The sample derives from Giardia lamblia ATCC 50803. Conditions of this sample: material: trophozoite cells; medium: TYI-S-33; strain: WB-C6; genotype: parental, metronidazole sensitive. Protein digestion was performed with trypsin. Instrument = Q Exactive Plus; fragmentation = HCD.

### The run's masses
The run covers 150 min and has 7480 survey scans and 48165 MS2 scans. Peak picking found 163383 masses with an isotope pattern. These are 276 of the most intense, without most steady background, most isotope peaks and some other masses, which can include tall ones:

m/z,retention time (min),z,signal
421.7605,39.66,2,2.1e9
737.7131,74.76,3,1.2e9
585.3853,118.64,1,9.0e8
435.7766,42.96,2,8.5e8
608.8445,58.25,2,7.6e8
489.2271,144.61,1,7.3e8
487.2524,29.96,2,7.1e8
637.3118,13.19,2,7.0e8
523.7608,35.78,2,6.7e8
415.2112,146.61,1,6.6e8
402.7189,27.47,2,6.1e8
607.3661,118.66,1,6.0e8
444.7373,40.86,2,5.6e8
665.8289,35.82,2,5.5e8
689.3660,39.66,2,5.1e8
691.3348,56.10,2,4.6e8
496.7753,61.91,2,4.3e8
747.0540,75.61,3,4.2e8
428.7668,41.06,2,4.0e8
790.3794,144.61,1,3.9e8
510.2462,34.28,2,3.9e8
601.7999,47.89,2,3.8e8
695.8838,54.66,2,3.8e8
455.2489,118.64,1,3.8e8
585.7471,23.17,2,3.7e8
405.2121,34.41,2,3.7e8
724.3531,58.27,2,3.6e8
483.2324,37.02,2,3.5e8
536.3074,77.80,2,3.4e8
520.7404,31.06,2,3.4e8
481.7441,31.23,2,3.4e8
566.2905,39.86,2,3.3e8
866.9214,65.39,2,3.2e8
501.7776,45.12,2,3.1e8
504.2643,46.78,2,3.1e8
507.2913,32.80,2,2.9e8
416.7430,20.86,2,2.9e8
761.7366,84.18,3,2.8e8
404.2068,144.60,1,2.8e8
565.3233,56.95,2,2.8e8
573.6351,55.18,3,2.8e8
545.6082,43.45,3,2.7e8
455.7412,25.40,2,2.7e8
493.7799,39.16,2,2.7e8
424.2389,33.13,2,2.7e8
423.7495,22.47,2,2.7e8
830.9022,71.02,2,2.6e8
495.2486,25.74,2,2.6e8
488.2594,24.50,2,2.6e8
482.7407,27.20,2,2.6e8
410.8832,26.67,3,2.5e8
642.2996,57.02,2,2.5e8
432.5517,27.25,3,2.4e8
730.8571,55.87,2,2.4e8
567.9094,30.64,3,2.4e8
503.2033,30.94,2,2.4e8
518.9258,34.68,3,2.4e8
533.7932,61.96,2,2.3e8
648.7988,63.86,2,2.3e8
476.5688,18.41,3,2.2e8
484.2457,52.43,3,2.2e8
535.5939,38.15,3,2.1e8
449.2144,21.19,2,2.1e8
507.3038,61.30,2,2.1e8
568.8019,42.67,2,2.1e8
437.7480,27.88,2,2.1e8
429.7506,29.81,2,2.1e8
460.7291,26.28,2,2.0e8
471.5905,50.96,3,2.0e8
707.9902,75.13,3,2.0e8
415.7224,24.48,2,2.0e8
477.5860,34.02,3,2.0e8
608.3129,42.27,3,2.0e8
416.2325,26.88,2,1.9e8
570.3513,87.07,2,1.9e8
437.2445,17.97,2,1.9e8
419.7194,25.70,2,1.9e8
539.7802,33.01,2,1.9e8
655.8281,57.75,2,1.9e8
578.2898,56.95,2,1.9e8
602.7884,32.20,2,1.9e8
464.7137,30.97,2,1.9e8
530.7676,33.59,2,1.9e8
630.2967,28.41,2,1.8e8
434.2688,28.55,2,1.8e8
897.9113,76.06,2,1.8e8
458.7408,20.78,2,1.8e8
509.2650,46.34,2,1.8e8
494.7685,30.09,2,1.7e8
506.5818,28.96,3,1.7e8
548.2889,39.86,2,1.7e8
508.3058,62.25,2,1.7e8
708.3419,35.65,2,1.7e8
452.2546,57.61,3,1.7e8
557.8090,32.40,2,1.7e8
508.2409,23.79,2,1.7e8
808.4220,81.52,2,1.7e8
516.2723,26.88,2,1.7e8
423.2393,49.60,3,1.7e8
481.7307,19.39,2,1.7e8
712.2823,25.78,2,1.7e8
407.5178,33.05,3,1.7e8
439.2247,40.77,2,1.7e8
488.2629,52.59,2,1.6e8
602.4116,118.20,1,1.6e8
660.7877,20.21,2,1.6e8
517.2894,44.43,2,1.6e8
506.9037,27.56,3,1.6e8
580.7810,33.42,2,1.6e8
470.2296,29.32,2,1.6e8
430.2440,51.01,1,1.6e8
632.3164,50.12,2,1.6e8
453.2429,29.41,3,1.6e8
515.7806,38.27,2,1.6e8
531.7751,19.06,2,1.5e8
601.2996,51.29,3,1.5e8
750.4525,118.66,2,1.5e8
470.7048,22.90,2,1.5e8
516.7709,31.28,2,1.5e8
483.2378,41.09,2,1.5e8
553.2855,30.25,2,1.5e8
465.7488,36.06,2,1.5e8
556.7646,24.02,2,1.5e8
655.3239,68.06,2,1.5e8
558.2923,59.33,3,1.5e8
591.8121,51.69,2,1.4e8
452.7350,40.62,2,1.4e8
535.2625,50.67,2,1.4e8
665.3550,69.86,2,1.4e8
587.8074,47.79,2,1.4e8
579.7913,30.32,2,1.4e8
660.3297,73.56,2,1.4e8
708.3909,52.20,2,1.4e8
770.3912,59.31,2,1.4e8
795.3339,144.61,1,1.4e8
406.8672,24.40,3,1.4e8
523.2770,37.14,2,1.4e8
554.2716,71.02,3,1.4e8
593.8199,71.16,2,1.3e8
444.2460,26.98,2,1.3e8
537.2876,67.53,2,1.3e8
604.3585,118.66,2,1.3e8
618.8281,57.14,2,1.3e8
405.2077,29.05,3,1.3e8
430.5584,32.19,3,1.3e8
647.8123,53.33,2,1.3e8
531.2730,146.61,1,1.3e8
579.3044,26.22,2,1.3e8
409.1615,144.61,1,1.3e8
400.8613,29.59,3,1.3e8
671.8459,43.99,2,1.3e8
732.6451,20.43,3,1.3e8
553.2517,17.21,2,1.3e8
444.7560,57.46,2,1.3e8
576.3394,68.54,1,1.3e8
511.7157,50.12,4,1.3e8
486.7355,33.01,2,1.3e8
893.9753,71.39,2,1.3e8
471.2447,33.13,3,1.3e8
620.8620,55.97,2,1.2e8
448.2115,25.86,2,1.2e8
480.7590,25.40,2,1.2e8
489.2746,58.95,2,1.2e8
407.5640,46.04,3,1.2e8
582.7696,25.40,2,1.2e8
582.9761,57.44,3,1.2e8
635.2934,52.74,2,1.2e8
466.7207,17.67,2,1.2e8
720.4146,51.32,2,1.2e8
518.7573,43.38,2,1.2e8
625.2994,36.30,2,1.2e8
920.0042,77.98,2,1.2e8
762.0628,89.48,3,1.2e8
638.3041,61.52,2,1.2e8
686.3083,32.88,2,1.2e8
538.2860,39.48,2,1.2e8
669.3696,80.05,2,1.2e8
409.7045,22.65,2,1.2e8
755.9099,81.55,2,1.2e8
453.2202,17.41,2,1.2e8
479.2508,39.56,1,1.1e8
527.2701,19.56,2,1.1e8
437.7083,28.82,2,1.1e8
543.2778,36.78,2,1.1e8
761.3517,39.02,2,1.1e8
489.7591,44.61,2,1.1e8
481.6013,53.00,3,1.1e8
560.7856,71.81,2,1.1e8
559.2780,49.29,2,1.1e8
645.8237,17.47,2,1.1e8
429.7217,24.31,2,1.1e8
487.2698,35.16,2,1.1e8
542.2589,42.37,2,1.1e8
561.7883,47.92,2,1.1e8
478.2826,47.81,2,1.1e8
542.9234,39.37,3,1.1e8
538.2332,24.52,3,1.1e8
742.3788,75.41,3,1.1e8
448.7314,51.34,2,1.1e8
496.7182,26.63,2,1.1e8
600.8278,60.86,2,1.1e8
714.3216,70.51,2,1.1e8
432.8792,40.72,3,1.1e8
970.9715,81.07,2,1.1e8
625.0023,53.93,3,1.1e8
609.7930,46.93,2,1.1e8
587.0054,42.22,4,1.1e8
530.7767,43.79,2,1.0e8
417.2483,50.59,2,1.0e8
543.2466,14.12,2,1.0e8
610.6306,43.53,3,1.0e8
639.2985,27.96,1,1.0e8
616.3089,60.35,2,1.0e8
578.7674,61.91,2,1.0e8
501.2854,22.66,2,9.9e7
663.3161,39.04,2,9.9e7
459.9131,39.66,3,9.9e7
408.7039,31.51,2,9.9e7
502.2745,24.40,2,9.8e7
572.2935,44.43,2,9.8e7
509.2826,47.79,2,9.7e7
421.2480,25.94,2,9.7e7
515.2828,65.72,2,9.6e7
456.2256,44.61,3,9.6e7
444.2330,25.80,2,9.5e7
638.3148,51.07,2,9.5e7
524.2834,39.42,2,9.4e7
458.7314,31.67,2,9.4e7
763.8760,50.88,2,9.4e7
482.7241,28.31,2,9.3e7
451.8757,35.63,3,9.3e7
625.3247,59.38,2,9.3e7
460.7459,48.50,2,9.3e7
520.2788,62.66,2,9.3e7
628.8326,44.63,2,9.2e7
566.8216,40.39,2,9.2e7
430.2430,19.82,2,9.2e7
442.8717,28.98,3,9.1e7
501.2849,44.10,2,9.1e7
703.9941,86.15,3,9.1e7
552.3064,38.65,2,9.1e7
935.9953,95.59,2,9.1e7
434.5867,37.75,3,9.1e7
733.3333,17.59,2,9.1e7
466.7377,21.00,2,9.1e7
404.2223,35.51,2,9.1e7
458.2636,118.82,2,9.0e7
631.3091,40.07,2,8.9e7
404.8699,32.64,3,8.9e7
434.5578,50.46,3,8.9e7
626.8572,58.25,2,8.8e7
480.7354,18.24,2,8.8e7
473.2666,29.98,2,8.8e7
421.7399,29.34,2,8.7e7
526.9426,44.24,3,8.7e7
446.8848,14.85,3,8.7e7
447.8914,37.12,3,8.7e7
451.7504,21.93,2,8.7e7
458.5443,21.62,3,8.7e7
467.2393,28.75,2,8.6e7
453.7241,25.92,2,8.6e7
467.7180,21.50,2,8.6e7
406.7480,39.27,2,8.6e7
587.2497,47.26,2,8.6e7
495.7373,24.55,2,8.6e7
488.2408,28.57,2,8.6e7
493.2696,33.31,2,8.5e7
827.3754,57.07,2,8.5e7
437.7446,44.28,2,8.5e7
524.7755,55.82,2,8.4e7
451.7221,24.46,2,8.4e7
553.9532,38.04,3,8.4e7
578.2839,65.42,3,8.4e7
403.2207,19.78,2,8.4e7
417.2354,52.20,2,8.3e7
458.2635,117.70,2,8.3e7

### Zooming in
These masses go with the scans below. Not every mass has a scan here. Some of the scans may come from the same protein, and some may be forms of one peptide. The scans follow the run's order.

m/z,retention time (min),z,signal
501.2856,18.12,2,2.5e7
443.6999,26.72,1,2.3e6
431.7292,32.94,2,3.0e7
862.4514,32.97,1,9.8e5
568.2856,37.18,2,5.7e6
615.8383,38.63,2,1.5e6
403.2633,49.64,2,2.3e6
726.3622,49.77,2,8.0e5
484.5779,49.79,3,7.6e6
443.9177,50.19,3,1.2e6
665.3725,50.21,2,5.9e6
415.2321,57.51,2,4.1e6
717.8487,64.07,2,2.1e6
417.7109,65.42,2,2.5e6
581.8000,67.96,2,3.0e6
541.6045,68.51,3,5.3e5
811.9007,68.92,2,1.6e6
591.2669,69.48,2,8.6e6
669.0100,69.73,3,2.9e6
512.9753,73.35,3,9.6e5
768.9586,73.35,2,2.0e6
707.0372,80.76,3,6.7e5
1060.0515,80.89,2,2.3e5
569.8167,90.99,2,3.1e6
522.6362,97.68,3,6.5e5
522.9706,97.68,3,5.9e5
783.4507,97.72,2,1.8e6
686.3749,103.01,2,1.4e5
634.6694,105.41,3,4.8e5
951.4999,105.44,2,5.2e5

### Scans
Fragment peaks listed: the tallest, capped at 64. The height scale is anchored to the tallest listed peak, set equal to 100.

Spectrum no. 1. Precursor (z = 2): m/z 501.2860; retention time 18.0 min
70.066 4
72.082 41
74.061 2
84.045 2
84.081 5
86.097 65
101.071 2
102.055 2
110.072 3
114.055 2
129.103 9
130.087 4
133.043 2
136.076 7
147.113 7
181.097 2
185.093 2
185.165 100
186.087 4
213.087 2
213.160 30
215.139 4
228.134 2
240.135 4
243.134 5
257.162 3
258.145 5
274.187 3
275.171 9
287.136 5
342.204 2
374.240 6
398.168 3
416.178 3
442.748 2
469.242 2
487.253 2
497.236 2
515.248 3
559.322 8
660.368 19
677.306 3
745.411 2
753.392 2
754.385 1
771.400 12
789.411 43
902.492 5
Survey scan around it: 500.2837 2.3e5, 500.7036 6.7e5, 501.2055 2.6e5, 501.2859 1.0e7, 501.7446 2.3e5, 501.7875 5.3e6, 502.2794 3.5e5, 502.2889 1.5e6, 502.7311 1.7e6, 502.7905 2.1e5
Call: VIETGQVQK, very strong
Source protein: START domain-containing protein (GL50803_0016717, A8BE80)
Fragment matches:
147.113 → y1 +K
275.171 → y2 +Q
374.240 → y3 +V
559.322 → y5 +GQ
660.368 → y6 +T
789.411 → y7 +E
902.492 → y8 +I
213.160 → b2 +VI
342.204 → b3 +E
129.103 → y1-18
130.087 → y1-17
257.162 → y2-18
258.145 → y2-17
771.400 → y7-18
442.748 → y8-18^2
185.165 → a2
186.087 → internal GQ
215.139 → internal IE-28
228.134 → internal QV
243.134 → internal IE
287.136 → internal TGQ
416.178 → internal ETGQ
72.082 → immonium V
74.061 → immonium T
84.045 → immonium E-18
84.081 → immonium K-17
86.097 → immonium L/I
101.071 → immonium Q
102.055 → immonium E

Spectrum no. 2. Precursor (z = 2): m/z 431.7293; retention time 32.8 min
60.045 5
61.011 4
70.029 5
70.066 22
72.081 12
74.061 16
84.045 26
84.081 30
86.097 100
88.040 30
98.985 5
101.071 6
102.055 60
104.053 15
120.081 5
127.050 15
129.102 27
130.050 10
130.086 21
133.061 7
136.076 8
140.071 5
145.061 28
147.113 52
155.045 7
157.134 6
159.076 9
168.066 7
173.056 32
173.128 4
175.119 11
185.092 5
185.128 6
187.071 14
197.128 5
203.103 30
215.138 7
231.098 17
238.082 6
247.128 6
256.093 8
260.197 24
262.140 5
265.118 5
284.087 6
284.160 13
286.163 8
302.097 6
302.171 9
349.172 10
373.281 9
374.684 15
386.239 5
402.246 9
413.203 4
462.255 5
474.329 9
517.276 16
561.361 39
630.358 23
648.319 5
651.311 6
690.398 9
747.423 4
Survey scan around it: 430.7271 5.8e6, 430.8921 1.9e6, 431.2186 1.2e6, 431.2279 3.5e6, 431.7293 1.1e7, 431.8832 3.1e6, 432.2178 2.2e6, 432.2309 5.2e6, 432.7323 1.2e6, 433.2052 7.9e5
Call: DGESTLLK, very strong
Source protein: Uncharacterized protein (GL50803_001875, A0A644EYN4)
Fragment matches:
147.113 → y1 +K
260.197 → y2 +L
373.281 → y3 +L
474.329 → y4 +T
561.361 → y5 +S
690.398 → y6 +E
747.423 → y7 +G
173.056 → b2 +DG
302.097 → b3 +E
129.102 → y1-18
130.086 → y1-17
155.045 → b2-18
284.087 → b3-18
88.040 → a1
145.061 → a2
159.076 → internal GE-28
187.071 → internal GE
197.128 → internal TL-18
215.138 → internal TL
284.160 → internal STL-18
302.171 → internal STL
60.045 → immonium S
74.061 → immonium T
84.045 → immonium E-18
84.081 → immonium K-17
86.097 → immonium L/I
102.055 → immonium E

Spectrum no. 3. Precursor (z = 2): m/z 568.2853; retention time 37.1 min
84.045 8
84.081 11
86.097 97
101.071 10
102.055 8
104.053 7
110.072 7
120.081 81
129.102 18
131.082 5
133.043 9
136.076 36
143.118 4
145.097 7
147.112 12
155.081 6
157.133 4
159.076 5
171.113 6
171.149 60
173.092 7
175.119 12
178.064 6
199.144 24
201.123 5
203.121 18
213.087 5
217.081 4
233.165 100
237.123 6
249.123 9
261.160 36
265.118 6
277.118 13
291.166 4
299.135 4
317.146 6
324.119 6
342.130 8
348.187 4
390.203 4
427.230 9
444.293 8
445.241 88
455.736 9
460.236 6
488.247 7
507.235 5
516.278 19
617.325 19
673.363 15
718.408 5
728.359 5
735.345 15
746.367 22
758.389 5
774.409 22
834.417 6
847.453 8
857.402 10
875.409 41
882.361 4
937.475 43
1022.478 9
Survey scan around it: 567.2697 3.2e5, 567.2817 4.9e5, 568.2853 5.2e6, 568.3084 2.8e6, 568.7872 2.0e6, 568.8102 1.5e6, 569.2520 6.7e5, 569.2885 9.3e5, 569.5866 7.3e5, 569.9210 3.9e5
Call: LFEETAPGSGK, very strong
Source protein: START domain-containing protein (GL50803_0016717, A8BE80)
Fragment matches:
147.112 → y1 +K
291.166 → y3 +SG
348.187 → y4 +G
445.241 → y5 +P
516.278 → y6 +A
617.325 → y7 +T
746.367 → y8 +E
875.409 → y9 +E
1022.478 → y10 +F
261.160 → b2 +LF
390.203 → b3 +E
129.102 → y1-18
427.230 → y5-18
728.359 → y8-18
857.402 → y9-18
233.165 → a2
145.097 → internal TA-28
155.081 → internal PG
173.092 → internal TA
249.123 → internal FE-28
277.118 → internal FE
299.135 → internal PGSG
84.045 → immonium E-18
84.081 → immonium K-17
86.097 → immonium L/I
102.055 → immonium E
120.081 → immonium F

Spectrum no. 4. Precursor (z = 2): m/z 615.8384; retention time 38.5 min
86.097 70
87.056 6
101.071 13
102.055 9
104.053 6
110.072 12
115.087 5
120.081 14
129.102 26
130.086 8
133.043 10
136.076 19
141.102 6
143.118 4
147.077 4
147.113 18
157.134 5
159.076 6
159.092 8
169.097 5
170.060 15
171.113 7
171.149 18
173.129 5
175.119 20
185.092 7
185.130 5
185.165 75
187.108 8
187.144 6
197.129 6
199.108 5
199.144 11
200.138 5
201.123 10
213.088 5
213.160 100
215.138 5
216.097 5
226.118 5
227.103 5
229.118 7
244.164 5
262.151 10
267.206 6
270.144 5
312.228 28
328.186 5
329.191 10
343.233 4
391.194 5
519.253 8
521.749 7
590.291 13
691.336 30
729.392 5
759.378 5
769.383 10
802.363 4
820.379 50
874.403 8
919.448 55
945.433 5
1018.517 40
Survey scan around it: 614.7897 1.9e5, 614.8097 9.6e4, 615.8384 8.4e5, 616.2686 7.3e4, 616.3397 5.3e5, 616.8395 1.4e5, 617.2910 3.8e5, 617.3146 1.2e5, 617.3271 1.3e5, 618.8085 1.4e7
Call: VLVVETAQESR, very strong
Source protein: Uncharacterized protein (GL50803_001875, A0A644EYN4)
Fragment matches:
175.119 → y1 +R
262.151 → y2 +S
391.194 → y3 +E
519.253 → y4 +Q
590.291 → y5 +A
691.336 → y6 +T
820.379 → y7 +E
919.448 → y8 +V
1018.517 → y9 +V
213.160 → b2 +VL
312.228 → b3 +V
802.363 → y7-18
185.165 → a2
171.149 → internal VV-28
199.144 → internal VV
201.123 → internal VE-28
229.118 → internal VE
328.186 → internal VVE
86.097 → immonium L/I
101.071 → immonium Q
102.055 → immonium E

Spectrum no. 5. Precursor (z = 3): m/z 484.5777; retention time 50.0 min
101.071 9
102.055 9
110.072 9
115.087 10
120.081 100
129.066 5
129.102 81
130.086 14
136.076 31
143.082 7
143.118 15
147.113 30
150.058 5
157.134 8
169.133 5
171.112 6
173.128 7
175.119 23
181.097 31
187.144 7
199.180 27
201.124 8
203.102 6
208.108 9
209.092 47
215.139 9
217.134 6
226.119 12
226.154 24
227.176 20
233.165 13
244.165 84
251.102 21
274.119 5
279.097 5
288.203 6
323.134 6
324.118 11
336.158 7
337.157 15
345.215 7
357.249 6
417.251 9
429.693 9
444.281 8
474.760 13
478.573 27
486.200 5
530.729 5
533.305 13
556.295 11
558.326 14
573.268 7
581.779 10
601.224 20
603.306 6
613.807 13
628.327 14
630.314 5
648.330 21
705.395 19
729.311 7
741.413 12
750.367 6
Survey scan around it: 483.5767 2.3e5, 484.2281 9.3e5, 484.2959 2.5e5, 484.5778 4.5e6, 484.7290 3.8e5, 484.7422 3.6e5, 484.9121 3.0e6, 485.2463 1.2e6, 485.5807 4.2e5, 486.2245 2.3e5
Call: QPDYDKFNSLPK, very strong
Source protein: Uncharacterized protein (GL50803_001875, A0A644EYN4)
Fragment matches:
147.113 → y1 +K
244.165 → y2 +P
357.249 → y3 +L
444.281 → y4 +S
558.326 → y5 +N
705.395 → y6 +F
417.251 → y7^2 +K
474.760 → y8^2 +D
556.295 → y9^2 +Y
613.807 → y10^2 +D
226.119 → b2 +QP
129.102 → y1-18
130.086 → y1-17
226.154 → y2-18
208.108 → b2-18
209.092 → b2-17
323.134 → b3-18
324.118 → b3-17
486.200 → b4-18
601.224 → b5-18
729.311 → b6-18
101.071 → a1
478.573 → prec-18^3
173.128 → internal SL-28
201.124 → internal SL
251.102 → internal DY-28
279.097 → internal DY
120.081 → immonium F
136.076 → immonium Y

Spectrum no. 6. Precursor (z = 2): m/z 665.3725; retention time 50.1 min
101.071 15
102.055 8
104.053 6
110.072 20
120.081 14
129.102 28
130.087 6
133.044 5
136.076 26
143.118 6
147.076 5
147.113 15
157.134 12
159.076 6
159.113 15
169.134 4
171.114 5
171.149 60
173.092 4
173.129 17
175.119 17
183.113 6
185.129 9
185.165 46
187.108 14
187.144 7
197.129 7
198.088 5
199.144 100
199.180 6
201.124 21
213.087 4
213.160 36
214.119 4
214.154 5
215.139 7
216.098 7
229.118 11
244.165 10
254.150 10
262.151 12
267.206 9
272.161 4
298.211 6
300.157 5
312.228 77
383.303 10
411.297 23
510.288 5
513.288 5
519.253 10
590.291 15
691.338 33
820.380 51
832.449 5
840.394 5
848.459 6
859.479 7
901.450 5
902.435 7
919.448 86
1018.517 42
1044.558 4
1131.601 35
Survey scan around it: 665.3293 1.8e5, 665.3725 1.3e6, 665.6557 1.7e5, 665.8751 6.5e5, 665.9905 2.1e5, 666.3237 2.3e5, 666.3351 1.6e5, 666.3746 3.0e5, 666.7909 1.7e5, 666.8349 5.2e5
Against scan 4, the neutral mass is about 99.07 Da heavier. Shared peaks include that scan's y1, y2, y4, y5, y6, y7, y8 and y9. Shifted by that mass: that scan's b2 to 312.228 (b3 here), b3 to 411.297 (b4 here).
Call: VVLVVETAQESR, very strong
Source protein: Uncharacterized protein (GL50803_001875, A0A644EYN4)
Fragment matches:
175.119 → y1 +R
262.151 → y2 +S
519.253 → y4 +QE
590.291 → y5 +A
691.338 → y6 +T
820.380 → y7 +E
919.448 → y8 +V
1018.517 → y9 +V
1131.601 → y10 +L
199.144 → b2 +VV
312.228 → b3 +L
411.297 → b4 +V
171.149 → a2
383.303 → a4
173.092 → internal TA
185.165 → internal VL-28
201.124 → internal VE-28
213.160 → internal VL
229.118 → internal VE
101.071 → immonium Q
102.055 → immonium E

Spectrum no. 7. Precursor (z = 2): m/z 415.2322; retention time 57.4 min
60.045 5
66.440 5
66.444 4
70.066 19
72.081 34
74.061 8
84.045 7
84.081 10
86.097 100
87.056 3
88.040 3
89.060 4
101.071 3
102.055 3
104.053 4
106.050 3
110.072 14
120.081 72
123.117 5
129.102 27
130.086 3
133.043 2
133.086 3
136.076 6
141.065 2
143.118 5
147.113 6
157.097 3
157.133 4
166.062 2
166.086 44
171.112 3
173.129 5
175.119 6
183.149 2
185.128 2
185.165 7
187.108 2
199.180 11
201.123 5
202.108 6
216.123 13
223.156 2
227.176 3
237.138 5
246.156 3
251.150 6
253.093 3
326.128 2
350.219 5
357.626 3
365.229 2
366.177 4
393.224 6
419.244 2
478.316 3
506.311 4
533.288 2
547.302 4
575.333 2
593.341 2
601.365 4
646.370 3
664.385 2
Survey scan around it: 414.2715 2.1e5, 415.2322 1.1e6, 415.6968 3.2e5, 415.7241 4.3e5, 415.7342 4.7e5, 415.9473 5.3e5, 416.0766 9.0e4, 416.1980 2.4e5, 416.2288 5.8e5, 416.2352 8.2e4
Call: GVVHISAF, strong
Source protein: START domain-containing protein (GL50803_0016717, A8BE80)
Fragment matches:
166.086 → y1 +F
157.097 → b2 +GV
393.224 → b4 +VH
506.311 → b5 +I
593.341 → b6 +S
664.385 → b7 +A
575.333 → b6-18
646.370 → b7-18
129.102 → a2
365.229 → a4
478.316 → a5
173.129 → internal IS-28
201.123 → internal IS
223.156 → internal HI-28
251.150 → internal HI
350.219 → internal VHI
60.045 → immonium S
72.081 → immonium V
86.097 → immonium L/I
110.072 → immonium H
120.081 → immonium F

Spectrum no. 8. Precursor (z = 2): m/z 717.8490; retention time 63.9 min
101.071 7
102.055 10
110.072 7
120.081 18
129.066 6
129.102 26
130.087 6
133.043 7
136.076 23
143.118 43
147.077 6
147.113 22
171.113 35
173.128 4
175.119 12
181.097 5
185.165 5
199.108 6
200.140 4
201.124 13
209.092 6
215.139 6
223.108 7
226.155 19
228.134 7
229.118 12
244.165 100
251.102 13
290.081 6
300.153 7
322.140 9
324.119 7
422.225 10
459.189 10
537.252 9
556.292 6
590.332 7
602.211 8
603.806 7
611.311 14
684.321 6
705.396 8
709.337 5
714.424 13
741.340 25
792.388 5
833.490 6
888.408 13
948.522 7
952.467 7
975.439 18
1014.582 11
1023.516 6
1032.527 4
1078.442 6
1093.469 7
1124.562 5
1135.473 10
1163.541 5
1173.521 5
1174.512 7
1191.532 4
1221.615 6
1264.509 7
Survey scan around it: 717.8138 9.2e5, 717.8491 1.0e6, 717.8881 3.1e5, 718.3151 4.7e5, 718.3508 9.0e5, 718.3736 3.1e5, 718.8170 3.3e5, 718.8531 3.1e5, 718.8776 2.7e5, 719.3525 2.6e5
Against scan 5, the neutral mass is about 17.03 Da lighter. The peaks in common include scan 5's y1, y2, y6 and y9^2. Moved by the same mass: scan 5's b2 to 209.092.
Call: (pyro)-QPDYDKFNSLPK, very strong
Source protein: Uncharacterized protein (GL50803_001875, A0A644EYN4)
Fragment matches:
147.113 → y1 +K
244.165 → y2 +P
705.396 → y6
833.490 → y7 +K
948.522 → y8 +D
556.292 → y9^2 +Y
209.092 → b2 +(pyro)-QP
324.119 → b3 +D
602.211 → b5 +YD
1078.442 → b9
1191.532 → b10 +L
129.102 → y1-18
130.087 → y1-17
226.155 → y2-18
1173.521 → b10-18
1174.512 → b10-17
181.097 → a2
1163.541 → a10
709.337 → prec-17^2
101.071 → immonium Q
120.081 → immonium F
136.076 → immonium Y

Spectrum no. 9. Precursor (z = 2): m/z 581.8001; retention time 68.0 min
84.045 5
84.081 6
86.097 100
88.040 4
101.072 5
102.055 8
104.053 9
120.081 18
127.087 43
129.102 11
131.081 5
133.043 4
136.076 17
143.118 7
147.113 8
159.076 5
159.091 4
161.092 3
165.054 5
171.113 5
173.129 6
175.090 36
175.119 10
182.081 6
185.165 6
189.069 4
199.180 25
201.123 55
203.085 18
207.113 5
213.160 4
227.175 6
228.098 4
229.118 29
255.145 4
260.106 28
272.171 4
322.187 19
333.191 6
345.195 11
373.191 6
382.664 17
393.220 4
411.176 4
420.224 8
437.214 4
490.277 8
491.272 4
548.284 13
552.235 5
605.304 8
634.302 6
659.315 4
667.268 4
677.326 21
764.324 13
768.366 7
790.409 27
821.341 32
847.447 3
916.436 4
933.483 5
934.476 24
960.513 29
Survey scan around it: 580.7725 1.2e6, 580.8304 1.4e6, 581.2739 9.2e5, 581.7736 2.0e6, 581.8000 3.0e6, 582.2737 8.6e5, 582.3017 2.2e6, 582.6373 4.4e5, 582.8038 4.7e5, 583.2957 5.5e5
Call: AMGLIEGASWK, very strong
Source protein: START domain-containing protein (GL50803_0016717, A8BE80)
Fragment matches:
147.113 → y1 +K
333.191 → y2 +W
420.224 → y3 +S
548.284 → y5 +GA
677.326 → y6 +E
790.409 → y7 +I
960.513 → y9 +GL
203.085 → b2 +AM
260.106 → b3 +G
373.191 → b4 +L
129.102 → y1-18
659.315 → y6-18
175.090 → a2
345.195 → a4
84.045 → immonium E-18
84.081 → immonium K-17
86.097 → immonium L/I
102.055 → immonium E
104.053 → immonium M
159.091 → immonium W
Likely also present: DILGPDDDFR [z=2] - y1 175.119, b2 229.118, y2 322.187, y3 437.214, y5 667.268, y6 764.324, y7 821.341

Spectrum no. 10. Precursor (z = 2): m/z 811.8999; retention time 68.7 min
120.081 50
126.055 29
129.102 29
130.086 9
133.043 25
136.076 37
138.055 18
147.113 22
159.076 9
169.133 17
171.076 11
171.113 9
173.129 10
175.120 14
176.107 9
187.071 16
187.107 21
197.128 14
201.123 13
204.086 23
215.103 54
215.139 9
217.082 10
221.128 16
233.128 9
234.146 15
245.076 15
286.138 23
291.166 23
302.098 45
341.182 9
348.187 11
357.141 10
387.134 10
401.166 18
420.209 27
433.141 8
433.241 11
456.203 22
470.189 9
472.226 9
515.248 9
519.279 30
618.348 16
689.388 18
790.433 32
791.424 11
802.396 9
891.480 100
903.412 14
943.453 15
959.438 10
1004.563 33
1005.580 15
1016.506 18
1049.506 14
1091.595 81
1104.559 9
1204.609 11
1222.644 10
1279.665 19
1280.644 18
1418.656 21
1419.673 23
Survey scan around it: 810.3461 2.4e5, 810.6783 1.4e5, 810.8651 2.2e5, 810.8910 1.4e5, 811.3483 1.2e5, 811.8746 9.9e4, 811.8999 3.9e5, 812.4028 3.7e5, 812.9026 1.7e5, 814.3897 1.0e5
Call: VDEGMSITTAVVEGSK, very strong
Source protein: START domain-containing protein (GL50803_0016717, A8BE80)
Fragment matches:
147.113 → y1 +K
234.146 → y2 +S
291.166 → y3 +G
420.209 → y4 +E
519.279 → y5 +V
618.348 → y6 +V
689.388 → y7 +A
790.433 → y8 +T
891.480 → y9 +T
1004.563 → y10 +I
1091.595 → y11 +S
1222.644 → y12 +M
1279.665 → y13 +G
215.103 → b2 +VD
401.166 → b4 +EG
129.102 → y1-18
130.086 → y1-17
1204.609 → y12-18
187.107 → a2
159.076 → internal EG-28
171.113 → internal AV
173.129 → internal SI-28
187.071 → internal EG
197.128 → internal IT-18
201.123 → internal SI
215.139 → internal IT
217.082 → internal DE-28
245.076 → internal DE
286.138 → internal VEG
302.098 → internal DEG
433.141 → internal DEGM

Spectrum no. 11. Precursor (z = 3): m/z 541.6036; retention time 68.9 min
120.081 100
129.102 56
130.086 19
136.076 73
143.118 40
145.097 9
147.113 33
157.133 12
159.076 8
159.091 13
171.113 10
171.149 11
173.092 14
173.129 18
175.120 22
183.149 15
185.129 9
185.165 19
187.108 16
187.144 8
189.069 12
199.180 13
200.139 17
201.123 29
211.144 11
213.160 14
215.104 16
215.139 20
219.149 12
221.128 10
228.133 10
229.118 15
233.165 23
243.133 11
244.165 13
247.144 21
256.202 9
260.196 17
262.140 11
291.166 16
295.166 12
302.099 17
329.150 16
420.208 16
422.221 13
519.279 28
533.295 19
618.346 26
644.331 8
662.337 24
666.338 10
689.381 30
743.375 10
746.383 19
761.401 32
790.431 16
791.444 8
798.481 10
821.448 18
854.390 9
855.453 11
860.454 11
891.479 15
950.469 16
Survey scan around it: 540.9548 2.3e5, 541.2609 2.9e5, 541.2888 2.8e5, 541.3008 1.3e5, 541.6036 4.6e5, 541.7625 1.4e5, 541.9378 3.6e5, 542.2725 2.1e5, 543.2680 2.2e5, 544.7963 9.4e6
Same neutral mass as scan 10, in a different charge state and at about the same time. The peaks in common include scan 10's y1, y3, y4, y5, y6, y7, y8 and y9.
Call: VDEGMSITTAVVEGSK, very strong
Source protein: START domain-containing protein (GL50803_0016717, A8BE80)
Fragment matches:
147.113 → y1 +K
291.166 → y3 +GS
420.208 → y4 +E
519.279 → y5 +V
618.346 → y6 +V
689.381 → y7 +A
790.431 → y8 +T
891.479 → y9 +T
215.104 → b2 +VD
129.102 → y1-18
130.086 → y1-17
187.108 → a2

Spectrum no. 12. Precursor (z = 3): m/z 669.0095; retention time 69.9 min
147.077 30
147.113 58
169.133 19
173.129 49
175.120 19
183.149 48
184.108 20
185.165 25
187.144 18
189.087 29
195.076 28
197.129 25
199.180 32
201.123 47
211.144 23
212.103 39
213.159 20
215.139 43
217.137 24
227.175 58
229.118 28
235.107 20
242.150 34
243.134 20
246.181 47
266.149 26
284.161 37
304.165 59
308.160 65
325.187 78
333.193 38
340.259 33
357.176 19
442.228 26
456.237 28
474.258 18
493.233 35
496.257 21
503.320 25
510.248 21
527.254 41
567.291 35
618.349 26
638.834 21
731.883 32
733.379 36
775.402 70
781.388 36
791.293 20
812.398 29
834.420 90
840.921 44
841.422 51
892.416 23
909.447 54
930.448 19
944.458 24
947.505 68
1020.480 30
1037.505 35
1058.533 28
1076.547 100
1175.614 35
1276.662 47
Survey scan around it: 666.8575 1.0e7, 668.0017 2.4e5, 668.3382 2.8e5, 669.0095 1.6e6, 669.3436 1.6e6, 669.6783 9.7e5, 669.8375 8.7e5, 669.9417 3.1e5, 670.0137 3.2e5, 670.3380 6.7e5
Call: NPIMSSVTVELTDDKEVK, very strong
Source protein: Uncharacterized protein (GL50803_001875, A0A644EYN4)
Fragment matches:
147.113 → y1 +K
246.181 → y2 +V
503.320 → y4 +KE
618.349 → y5 +D
733.379 → y6 +D
834.420 → y7 +T
947.505 → y8 +L
474.258 → y8^2
1076.547 → y9 +E
1175.614 → y10 +V
1276.662 → y11 +T
638.834 → y11^2
731.883 → y13^2 +SV
775.402 → y14^2 +S
840.921 → y15^2 +M
212.103 → b2 +NP
325.187 → b3 +I
195.076 → b2-17
308.160 → b3-17
812.398 → b8-18
184.108 → a2
173.129 → internal VT-28
183.149 → internal PI-28
187.144 → internal LT-28
197.129 → internal LT-18
201.123 → internal VT
211.144 → internal PI
215.139 → internal LT
229.118 → internal VE
243.134 → internal EL
841.422 → y15^2 13C

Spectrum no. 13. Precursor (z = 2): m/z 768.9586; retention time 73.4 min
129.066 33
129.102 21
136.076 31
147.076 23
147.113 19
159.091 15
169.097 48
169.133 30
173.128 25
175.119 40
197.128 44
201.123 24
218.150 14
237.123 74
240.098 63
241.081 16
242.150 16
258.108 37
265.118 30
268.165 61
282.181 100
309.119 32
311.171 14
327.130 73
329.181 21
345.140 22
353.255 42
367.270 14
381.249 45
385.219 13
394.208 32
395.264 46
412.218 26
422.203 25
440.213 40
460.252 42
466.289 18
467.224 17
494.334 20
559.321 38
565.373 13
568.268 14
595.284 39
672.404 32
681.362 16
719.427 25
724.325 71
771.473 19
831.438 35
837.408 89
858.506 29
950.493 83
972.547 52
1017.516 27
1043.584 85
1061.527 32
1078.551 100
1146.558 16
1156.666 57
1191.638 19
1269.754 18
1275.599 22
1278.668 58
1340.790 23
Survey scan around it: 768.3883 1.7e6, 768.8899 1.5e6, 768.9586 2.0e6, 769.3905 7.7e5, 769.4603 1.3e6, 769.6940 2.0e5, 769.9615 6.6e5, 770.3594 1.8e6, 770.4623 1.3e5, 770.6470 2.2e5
Call: VPALLANSVIVNQAK, very strong
Source protein: START domain-containing protein (GL50803_0016717, A8BE80)
Fragment matches:
147.113 → y1 +K
218.150 → y2 +A
460.252 → y4 +NQ
559.321 → y5 +V
672.404 → y6 +I
771.473 → y7 +V
858.506 → y8 +S
972.547 → y9 +N
1043.584 → y10 +A
1156.666 → y11 +L
1269.754 → y12 +L
1340.790 → y13 +A
719.427 → y14^2 +P
197.128 → b2 +VP
268.165 → b3 +A
381.249 → b4 +L
494.334 → b5 +L
565.373 → b6 +A
129.102 → y1-18
201.123 → y2-17
329.181 → y3-17
169.133 → a2
353.255 → a4
282.181 → internal PAL
395.264 → internal PALL
Likely also present: EQSIQLLEQYER [z=2] - y1 175.119, b2 258.108, b3 345.140, y3 467.224, y4 595.284, y5 724.325, y6 837.408, y7 950.493, y8 1078.551, y9 1191.638, y10 1278.668

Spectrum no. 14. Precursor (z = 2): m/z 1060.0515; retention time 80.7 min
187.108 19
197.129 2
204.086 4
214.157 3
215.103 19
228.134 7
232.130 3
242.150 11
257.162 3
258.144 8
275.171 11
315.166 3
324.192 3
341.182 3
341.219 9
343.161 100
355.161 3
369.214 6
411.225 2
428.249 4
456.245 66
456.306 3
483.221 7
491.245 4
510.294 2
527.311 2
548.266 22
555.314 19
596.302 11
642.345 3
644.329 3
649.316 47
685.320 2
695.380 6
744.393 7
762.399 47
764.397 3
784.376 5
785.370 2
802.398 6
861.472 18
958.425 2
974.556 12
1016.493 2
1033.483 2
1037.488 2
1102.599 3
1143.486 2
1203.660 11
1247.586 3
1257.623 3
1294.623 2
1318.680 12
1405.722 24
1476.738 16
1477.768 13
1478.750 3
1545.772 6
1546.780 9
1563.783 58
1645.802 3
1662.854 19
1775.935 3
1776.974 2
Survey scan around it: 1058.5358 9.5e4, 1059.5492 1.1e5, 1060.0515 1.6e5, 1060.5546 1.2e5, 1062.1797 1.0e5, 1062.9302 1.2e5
Call: DVQLVSASDTQLVITGTDQK isolated at M+1, very strong
Source protein: Uncharacterized protein (GL50803_001875, A0A644EYN4)
Fragment matches:
275.171 → y2 +QK
491.245 → y4 +TD
548.266 → y5 +G
649.316 → y6 +T
762.399 → y7 +I
861.472 → y8 +V
974.556 → y9 +L
1102.599 → y10 +Q
1203.660 → y11 +T
1318.680 → y12 +D
1405.722 → y13 +S
1476.738 → y14 +A
1563.783 → y15 +S
1662.854 → y16 +V
1775.935 → y17 +L
215.103 → b2 +DV
343.161 → b3 +Q
456.245 → b4 +L
555.314 → b5 +V
642.345 → b6 +S
1016.493 → b10
1257.623 → b12 +QL
257.162 → y2-18
258.144 → y2-17
744.393 → y7-18
1545.772 → y15-18
695.380 → b7-18
187.108 → a2
315.166 → a3
428.249 → a4
214.157 → internal QL-28
228.134 → internal VQ
242.150 → internal QL
341.219 → internal VQL
1546.780 → y15-18 13C

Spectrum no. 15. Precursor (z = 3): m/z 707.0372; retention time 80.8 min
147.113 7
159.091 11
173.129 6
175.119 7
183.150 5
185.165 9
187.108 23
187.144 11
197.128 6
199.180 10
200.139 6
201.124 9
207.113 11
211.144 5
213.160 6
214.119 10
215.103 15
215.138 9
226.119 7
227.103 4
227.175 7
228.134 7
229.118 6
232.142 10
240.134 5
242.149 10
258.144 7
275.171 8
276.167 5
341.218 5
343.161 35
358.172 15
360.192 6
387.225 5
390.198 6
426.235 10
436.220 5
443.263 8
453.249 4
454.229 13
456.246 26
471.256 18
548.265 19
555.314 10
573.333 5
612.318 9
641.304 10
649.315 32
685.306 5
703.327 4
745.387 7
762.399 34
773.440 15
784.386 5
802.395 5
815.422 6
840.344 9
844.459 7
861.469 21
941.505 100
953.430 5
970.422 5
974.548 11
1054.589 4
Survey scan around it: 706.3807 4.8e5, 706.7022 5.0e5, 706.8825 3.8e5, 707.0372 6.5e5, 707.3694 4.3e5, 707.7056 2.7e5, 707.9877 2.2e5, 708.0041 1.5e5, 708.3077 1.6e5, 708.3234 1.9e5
Call: DVQLVSASDTQLVITGTDQK isolated at M+1, very strong
Source protein: Uncharacterized protein (GL50803_001875, A0A644EYN4)
Fragment matches:
147.113 → y1 +K
275.171 → y2 +Q
390.198 → y3 +D
548.265 → y5 +GT
649.315 → y6 +T
762.399 → y7 +I
861.469 → y8 +V
974.548 → y9 +L
215.103 → b2 +DV
343.161 → b3 +Q
456.246 → b4 +L
555.314 → b5 +V
258.144 → y2-17
187.108 → a2
341.218 → internal VQL

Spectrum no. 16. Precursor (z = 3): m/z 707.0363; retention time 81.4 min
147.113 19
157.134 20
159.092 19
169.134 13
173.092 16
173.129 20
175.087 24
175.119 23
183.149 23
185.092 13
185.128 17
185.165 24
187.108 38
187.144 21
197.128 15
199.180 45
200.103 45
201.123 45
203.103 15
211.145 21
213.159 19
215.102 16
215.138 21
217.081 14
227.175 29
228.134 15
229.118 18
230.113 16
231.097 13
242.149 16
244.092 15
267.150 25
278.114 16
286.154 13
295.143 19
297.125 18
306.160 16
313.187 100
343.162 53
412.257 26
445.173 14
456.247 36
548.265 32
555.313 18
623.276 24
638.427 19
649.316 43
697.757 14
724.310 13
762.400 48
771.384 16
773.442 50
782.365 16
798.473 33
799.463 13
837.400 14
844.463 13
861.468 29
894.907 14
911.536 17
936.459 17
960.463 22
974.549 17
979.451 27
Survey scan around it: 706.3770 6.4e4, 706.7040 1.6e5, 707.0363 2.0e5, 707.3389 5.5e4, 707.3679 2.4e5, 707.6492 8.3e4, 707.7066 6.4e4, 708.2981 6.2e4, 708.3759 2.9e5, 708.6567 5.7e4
Call: DVQLVSASDTQLVITGTDQK isolated at M+1, very strong
Source protein: Uncharacterized protein (GL50803_001875, A0A644EYN4)
Fragment matches:
147.113 → y1 +K
548.265 → y5
649.316 → y6 +T
762.400 → y7 +I
861.468 → y8 +V
974.549 → y9 +L
215.102 → b2 +DV
343.162 → b3 +Q
456.247 → b4 +L
555.313 → b5 +V
187.108 → a2

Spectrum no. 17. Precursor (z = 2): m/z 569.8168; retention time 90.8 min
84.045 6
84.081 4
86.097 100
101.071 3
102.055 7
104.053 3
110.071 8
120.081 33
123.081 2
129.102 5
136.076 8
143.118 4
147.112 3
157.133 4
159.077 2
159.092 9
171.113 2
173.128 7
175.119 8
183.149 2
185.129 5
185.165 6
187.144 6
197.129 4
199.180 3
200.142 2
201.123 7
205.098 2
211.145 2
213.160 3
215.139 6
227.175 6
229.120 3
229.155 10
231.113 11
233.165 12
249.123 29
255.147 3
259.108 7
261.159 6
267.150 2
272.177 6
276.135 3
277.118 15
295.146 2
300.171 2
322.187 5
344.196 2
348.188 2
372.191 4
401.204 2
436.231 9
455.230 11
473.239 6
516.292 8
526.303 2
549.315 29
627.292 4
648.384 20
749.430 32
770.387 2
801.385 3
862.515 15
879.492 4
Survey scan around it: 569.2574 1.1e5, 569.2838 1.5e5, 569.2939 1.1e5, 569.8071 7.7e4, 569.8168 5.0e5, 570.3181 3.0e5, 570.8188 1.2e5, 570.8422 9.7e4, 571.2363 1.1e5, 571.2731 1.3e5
Call: EFLTVLNFR, very strong
Source protein: START domain-containing protein (GL50803_0016717, A8BE80)
Fragment matches:
175.119 → y1 +R
322.187 → y2 +F
436.231 → y3 +N
549.315 → y4 +L
648.384 → y5 +V
749.430 → y6 +T
862.515 → y7 +L
277.118 → b2 +EF
259.108 → b2-18
372.191 → b3-18
473.239 → b4-18
102.055 → a1
249.123 → a2
173.128 → internal TV-28
185.165 → internal VL-28
187.144 → internal LT-28
197.129 → internal LT-18
201.123 → internal TV
213.160 → internal VL
215.139 → internal LT
233.165 → internal FL-28
261.159 → internal FL
84.045 → immonium E-18
86.097 → immonium L/I
120.081 → immonium F

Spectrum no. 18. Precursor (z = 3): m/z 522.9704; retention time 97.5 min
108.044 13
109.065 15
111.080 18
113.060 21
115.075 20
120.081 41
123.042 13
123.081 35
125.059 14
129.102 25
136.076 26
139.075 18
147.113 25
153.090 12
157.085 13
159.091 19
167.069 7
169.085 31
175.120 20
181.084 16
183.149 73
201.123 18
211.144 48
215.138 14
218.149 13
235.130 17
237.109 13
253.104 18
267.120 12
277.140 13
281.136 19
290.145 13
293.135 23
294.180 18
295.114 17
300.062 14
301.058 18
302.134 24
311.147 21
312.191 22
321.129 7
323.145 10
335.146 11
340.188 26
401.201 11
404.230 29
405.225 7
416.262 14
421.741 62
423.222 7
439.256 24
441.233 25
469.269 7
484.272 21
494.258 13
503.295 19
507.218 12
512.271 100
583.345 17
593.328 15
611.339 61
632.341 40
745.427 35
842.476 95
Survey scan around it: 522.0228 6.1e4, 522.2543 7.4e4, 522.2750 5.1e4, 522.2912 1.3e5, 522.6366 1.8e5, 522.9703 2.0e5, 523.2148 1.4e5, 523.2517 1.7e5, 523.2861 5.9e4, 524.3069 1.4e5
Call: PITEAVIPLEVWAK isolated at M+1, very strong
Source protein: START domain-containing protein (GL50803_0016717, A8BE80)
Fragment matches:
147.113 → y1 +K
218.149 → y2 +A
404.230 → y3 +W
503.295 → y4 +V
632.341 → y5 +E
745.427 → y6 +L
842.476 → y7 +P
421.741 → y7^2
211.144 → b2 +PI
312.191 → b3 +T
441.233 → b4 +E
512.271 → b5 +A
611.339 → b6 +V
129.102 → y1-18
201.123 → y2-17
294.180 → b3-18
423.222 → b4-18
494.258 → b5-18
593.328 → b6-18
183.149 → a2
484.272 → a5
583.345 → a6
215.138 → internal IT
302.134 → internal TEA
340.188 → internal PLE
401.201 → internal TEAV
439.256 → internal PLEV
159.091 → immonium W

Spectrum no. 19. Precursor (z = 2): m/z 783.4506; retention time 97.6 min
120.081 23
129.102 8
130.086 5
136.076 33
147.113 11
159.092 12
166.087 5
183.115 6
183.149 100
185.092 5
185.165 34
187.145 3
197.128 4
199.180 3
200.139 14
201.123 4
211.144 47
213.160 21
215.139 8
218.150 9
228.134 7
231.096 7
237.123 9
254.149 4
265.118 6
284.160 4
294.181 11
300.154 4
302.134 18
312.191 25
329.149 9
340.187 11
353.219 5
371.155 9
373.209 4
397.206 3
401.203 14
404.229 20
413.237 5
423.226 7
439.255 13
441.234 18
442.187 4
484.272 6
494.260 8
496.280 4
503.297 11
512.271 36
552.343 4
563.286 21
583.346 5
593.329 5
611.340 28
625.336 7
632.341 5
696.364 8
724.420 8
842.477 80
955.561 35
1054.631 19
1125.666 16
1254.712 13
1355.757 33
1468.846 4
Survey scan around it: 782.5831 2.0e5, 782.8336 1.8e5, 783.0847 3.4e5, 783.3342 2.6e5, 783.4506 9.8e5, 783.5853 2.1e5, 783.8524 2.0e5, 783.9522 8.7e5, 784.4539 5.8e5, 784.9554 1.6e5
Call: PITEAVIPLEVWAK, very strong
Source protein: START domain-containing protein (GL50803_0016717, A8BE80)
Fragment matches:
147.113 → y1 +K
218.150 → y2 +A
404.229 → y3 +W
503.297 → y4 +V
632.341 → y5 +E
842.477 → y7 +PL
955.561 → y8 +I
1054.631 → y9 +V
1125.666 → y10 +A
1254.712 → y11 +E
1355.757 → y12 +T
1468.846 → y13 +I
211.144 → b2 +PI
312.191 → b3 +T
441.234 → b4 +E
512.271 → b5 +A
611.340 → b6 +V
724.420 → b7 +I
129.102 → y1-18
130.086 → y1-17
200.139 → y2-18
201.123 → y2-17
294.181 → b3-18
423.226 → b4-18
494.260 → b5-18
593.329 → b6-18
183.149 → a2
413.237 → a4
583.346 → a6
185.165 → internal VI-28
187.145 → internal IT-28
197.128 → internal IT-18
213.160 → internal VI
215.139 → internal IT
231.096 → internal TE
300.154 → internal EAV
302.134 → internal TEA
340.187 → internal PLE
401.203 → internal TEAV
439.255 → internal PLEV
625.336 → internal PLEVW
159.092 → immonium W

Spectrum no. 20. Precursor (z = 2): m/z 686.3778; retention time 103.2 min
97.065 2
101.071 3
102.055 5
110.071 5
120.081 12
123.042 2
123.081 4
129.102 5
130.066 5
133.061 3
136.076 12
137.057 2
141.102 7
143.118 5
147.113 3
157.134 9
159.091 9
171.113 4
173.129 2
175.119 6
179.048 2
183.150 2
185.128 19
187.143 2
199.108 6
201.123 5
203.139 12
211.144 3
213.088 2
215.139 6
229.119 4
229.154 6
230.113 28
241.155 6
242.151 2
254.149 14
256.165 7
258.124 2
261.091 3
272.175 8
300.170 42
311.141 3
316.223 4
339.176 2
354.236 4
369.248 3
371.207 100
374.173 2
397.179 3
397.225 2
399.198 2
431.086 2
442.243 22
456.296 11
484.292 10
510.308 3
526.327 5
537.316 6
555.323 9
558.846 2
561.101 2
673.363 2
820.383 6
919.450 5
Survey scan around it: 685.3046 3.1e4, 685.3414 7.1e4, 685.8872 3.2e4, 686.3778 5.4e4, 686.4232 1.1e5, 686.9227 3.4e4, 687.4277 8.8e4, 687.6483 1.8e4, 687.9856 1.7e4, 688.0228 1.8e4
Against scan 6, the neutral mass is about 42.01 Da heavier. The peaks in common include that scan's y1, y7 and y8. Moved by the same mass: scan 6's b2 to 241.155, b3 to 354.236.
Call: (ac)-VVLVVETAQESR, strong
Source protein: Uncharacterized protein (GL50803_001875, A0A644EYN4)
Fragment matches:
175.119 → y1 +R
820.383 → y7
919.450 → y8 +V
241.155 → b2 +(ac)-VV
354.236 → b3 +L
101.071 → immonium Q
102.055 → immonium E

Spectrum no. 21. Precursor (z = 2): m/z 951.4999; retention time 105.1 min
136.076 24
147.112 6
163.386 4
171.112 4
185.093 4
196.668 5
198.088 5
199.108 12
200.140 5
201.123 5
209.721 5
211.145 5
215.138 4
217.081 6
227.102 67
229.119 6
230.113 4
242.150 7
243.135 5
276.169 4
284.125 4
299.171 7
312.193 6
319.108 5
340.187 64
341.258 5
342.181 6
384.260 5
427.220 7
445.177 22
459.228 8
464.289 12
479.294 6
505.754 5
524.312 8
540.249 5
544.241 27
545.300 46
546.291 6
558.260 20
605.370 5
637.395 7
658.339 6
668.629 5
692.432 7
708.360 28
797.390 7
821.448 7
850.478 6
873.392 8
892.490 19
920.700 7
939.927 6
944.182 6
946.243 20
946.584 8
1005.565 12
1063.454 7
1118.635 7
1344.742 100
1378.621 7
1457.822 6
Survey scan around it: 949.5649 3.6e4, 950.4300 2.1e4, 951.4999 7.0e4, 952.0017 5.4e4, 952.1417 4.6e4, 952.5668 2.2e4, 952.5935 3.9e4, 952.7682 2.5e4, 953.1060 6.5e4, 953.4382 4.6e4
Call: MSPELPELLALYPEATK, very strong
Source protein: START domain-containing protein (GL50803_0016717, A8BE80)
Fragment matches:
147.112 → y1 +K
545.300 → y5
708.360 → y6 +Y
821.448 → y7 +L
892.490 → y8 +A
1005.565 → y9 +L
1118.635 → y10 +L
1344.742 → y12 +PE
1457.822 → y13 +L
445.177 → b4
558.260 → b5 +L
540.249 → b5-18
340.187 → internal PEL
427.220 → internal SPEL
524.312 → internal PELLA
637.395 → internal PELLAL
136.076 → immonium Y

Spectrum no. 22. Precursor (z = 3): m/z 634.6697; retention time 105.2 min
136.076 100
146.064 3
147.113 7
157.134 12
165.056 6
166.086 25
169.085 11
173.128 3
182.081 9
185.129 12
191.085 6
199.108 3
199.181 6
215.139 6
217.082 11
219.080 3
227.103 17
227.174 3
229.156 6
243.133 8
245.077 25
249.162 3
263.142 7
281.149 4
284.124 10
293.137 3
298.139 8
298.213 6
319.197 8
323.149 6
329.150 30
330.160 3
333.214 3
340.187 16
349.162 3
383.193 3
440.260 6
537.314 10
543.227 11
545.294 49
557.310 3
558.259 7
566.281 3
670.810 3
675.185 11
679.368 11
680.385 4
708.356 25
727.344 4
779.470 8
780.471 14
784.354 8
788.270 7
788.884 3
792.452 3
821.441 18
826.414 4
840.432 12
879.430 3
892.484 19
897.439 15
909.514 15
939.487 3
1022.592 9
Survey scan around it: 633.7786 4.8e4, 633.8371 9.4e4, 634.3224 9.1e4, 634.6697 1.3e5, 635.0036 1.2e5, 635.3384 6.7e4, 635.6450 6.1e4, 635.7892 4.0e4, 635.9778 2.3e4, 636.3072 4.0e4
Same neutral mass as scan 21, at another charge and at about the same time. Recurring here: that scan's b5, y1, y5, y6, y7 and y8.
Call: MSPELPELLALYPEATK, very strong
Source protein: START domain-containing protein (GL50803_0016717, A8BE80)
Fragment matches:
147.113 → y1 +K
319.197 → y3 +AT
545.294 → y5 +PE
708.356 → y6 +Y
821.441 → y7 +L
892.484 → y8 +A
219.080 → b2 +MS
558.259 → b5 +PEL
784.354 → b7 +PE
897.439 → b8 +L
879.430 → b8-18
191.085 → a2
298.139 → internal PEA
298.213 → internal LLA
340.187 → internal PEL
566.281 → internal PELPE
679.368 → internal PELPEL
136.076 → immonium Y

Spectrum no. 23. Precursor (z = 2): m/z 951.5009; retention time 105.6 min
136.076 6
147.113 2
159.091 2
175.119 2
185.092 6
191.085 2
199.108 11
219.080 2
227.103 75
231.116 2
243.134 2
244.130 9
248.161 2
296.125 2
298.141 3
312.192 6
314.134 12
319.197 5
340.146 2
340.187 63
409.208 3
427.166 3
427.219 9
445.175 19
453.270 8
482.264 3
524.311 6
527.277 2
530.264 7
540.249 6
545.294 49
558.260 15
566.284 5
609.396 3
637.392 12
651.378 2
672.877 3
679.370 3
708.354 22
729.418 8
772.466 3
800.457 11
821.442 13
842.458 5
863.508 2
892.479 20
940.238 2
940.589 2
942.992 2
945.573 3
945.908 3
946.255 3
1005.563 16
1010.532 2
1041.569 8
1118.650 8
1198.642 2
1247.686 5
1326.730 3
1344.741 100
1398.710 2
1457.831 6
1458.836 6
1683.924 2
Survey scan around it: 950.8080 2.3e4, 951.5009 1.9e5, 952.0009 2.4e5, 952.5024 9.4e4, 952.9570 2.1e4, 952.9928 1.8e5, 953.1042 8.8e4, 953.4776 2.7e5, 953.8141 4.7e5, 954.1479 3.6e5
The same neutral mass as scan 22, at another charge and at about the same time. Shared peaks include scan 22's b2, b5, y1, y3, y5, y6, y7 and y8.
Call: MSPELPELLALYPEATK, very strong
Source protein: START domain-containing protein (GL50803_0016717, A8BE80)
Fragment matches:
147.113 → y1 +K
248.161 → y2 +T
319.197 → y3 +A
545.294 → y5 +PE
708.354 → y6 +Y
821.442 → y7 +L
892.479 → y8 +A
1005.563 → y9 +L
1118.650 → y10 +L
1247.686 → y11 +E
1344.741 → y12 +P
672.877 → y12^2
1457.831 → y13 +L
729.418 → y13^2
1683.924 → y15 +PE
842.458 → y15^2
219.080 → b2 +MS
445.175 → b4 +PE
558.260 → b5 +L
1010.532 → b9
1326.730 → y12-18
427.166 → b4-18
540.249 → b5-18
191.085 → a2
530.264 → a5
942.992 → prec-17^2
185.092 → internal SP
199.108 → internal PE-28
227.103 → internal PE
243.134 → internal EL
296.125 → internal SPE-18
298.141 → internal PEA
314.134 → internal SPE
340.187 → internal PEL
427.219 → internal SPEL
453.270 → internal LPEL
524.311 → internal PELLA
566.284 → internal PELPE
637.392 → internal PELLAL
679.370 → internal PELPEL
136.076 → immonium Y
1458.836 → y13 13C

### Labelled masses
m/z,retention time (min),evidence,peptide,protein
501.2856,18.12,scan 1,VIETGQVQK,START domain-containing protein (A8BE80)
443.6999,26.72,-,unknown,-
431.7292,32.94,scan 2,DGESTLLK,Uncharacterized protein (A0A644EYN4)
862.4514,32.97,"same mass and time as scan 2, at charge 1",DGESTLLK,Uncharacterized protein (A0A644EYN4)
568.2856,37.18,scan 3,LFEETAPGSGK,START domain-containing protein (A8BE80)
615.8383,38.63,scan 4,VLVVETAQESR,Uncharacterized protein (A0A644EYN4)
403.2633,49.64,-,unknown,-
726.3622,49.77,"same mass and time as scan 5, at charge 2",QPDYDKFNSLPK,Uncharacterized protein (A0A644EYN4)
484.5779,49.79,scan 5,QPDYDKFNSLPK,Uncharacterized protein (A0A644EYN4)
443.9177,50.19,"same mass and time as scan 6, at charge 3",VVLVVETAQESR,Uncharacterized protein (A0A644EYN4)
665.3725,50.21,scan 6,VVLVVETAQESR,Uncharacterized protein (A0A644EYN4)
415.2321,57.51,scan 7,GVVHISAF,START domain-containing protein (A8BE80)
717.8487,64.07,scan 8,(pyro)-QPDYDKFNSLPK,Uncharacterized protein (A0A644EYN4)
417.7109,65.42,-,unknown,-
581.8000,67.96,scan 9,AMGLIEGASWK,START domain-containing protein (A8BE80)
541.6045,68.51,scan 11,VDEGMSITTAVVEGSK,START domain-containing protein (A8BE80)
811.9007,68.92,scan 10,VDEGMSITTAVVEGSK,START domain-containing protein (A8BE80)
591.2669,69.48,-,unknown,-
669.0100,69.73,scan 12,NPIMSSVTVELTDDKEVK,Uncharacterized protein (A0A644EYN4)
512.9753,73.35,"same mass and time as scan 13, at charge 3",VPALLANSVIVNQAK,START domain-containing protein (A8BE80)
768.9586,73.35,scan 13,VPALLANSVIVNQAK,START domain-containing protein (A8BE80)
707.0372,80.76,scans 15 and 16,DVQLVSASDTQLVITGTDQK isolated at M+1,Uncharacterized protein (A0A644EYN4)
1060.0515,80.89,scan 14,DVQLVSASDTQLVITGTDQK isolated at M+1,Uncharacterized protein (A0A644EYN4)
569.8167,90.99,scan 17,EFLTVLNFR,START domain-containing protein (A8BE80)
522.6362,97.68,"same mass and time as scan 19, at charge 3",PITEAVIPLEVWAK,START domain-containing protein (A8BE80)
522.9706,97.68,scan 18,PITEAVIPLEVWAK isolated at M+1,START domain-containing protein (A8BE80)
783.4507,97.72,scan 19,PITEAVIPLEVWAK,START domain-containing protein (A8BE80)
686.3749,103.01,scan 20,(ac)-VVLVVETAQESR,Uncharacterized protein (A0A644EYN4)
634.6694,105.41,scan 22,MSPELPELLALYPEATK,START domain-containing protein (A8BE80)
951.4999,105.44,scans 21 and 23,MSPELPELLALYPEATK,START domain-containing protein (A8BE80)

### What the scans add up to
- Scans 1, 3, 7, 9, 10, 11, 13, 17, 18, 19, 21, 22 and 23: 9 peptides of START domain-containing protein (GL50803_0016717, A8BE80). These scans cover residues 2-15, 27-37, 41-56, 152-160, 176-192, 199-217, 232-246 and 254-262 of its 262 residues.
- Scans 2, 4, 5, 6, 8, 12, 14, 15, 16 and 20: 6 peptides of Uncharacterized protein (GL50803_001875, A0A644EYN4). These scans cover residues 2-31, 36-63 and 80-91 of its 101 residues.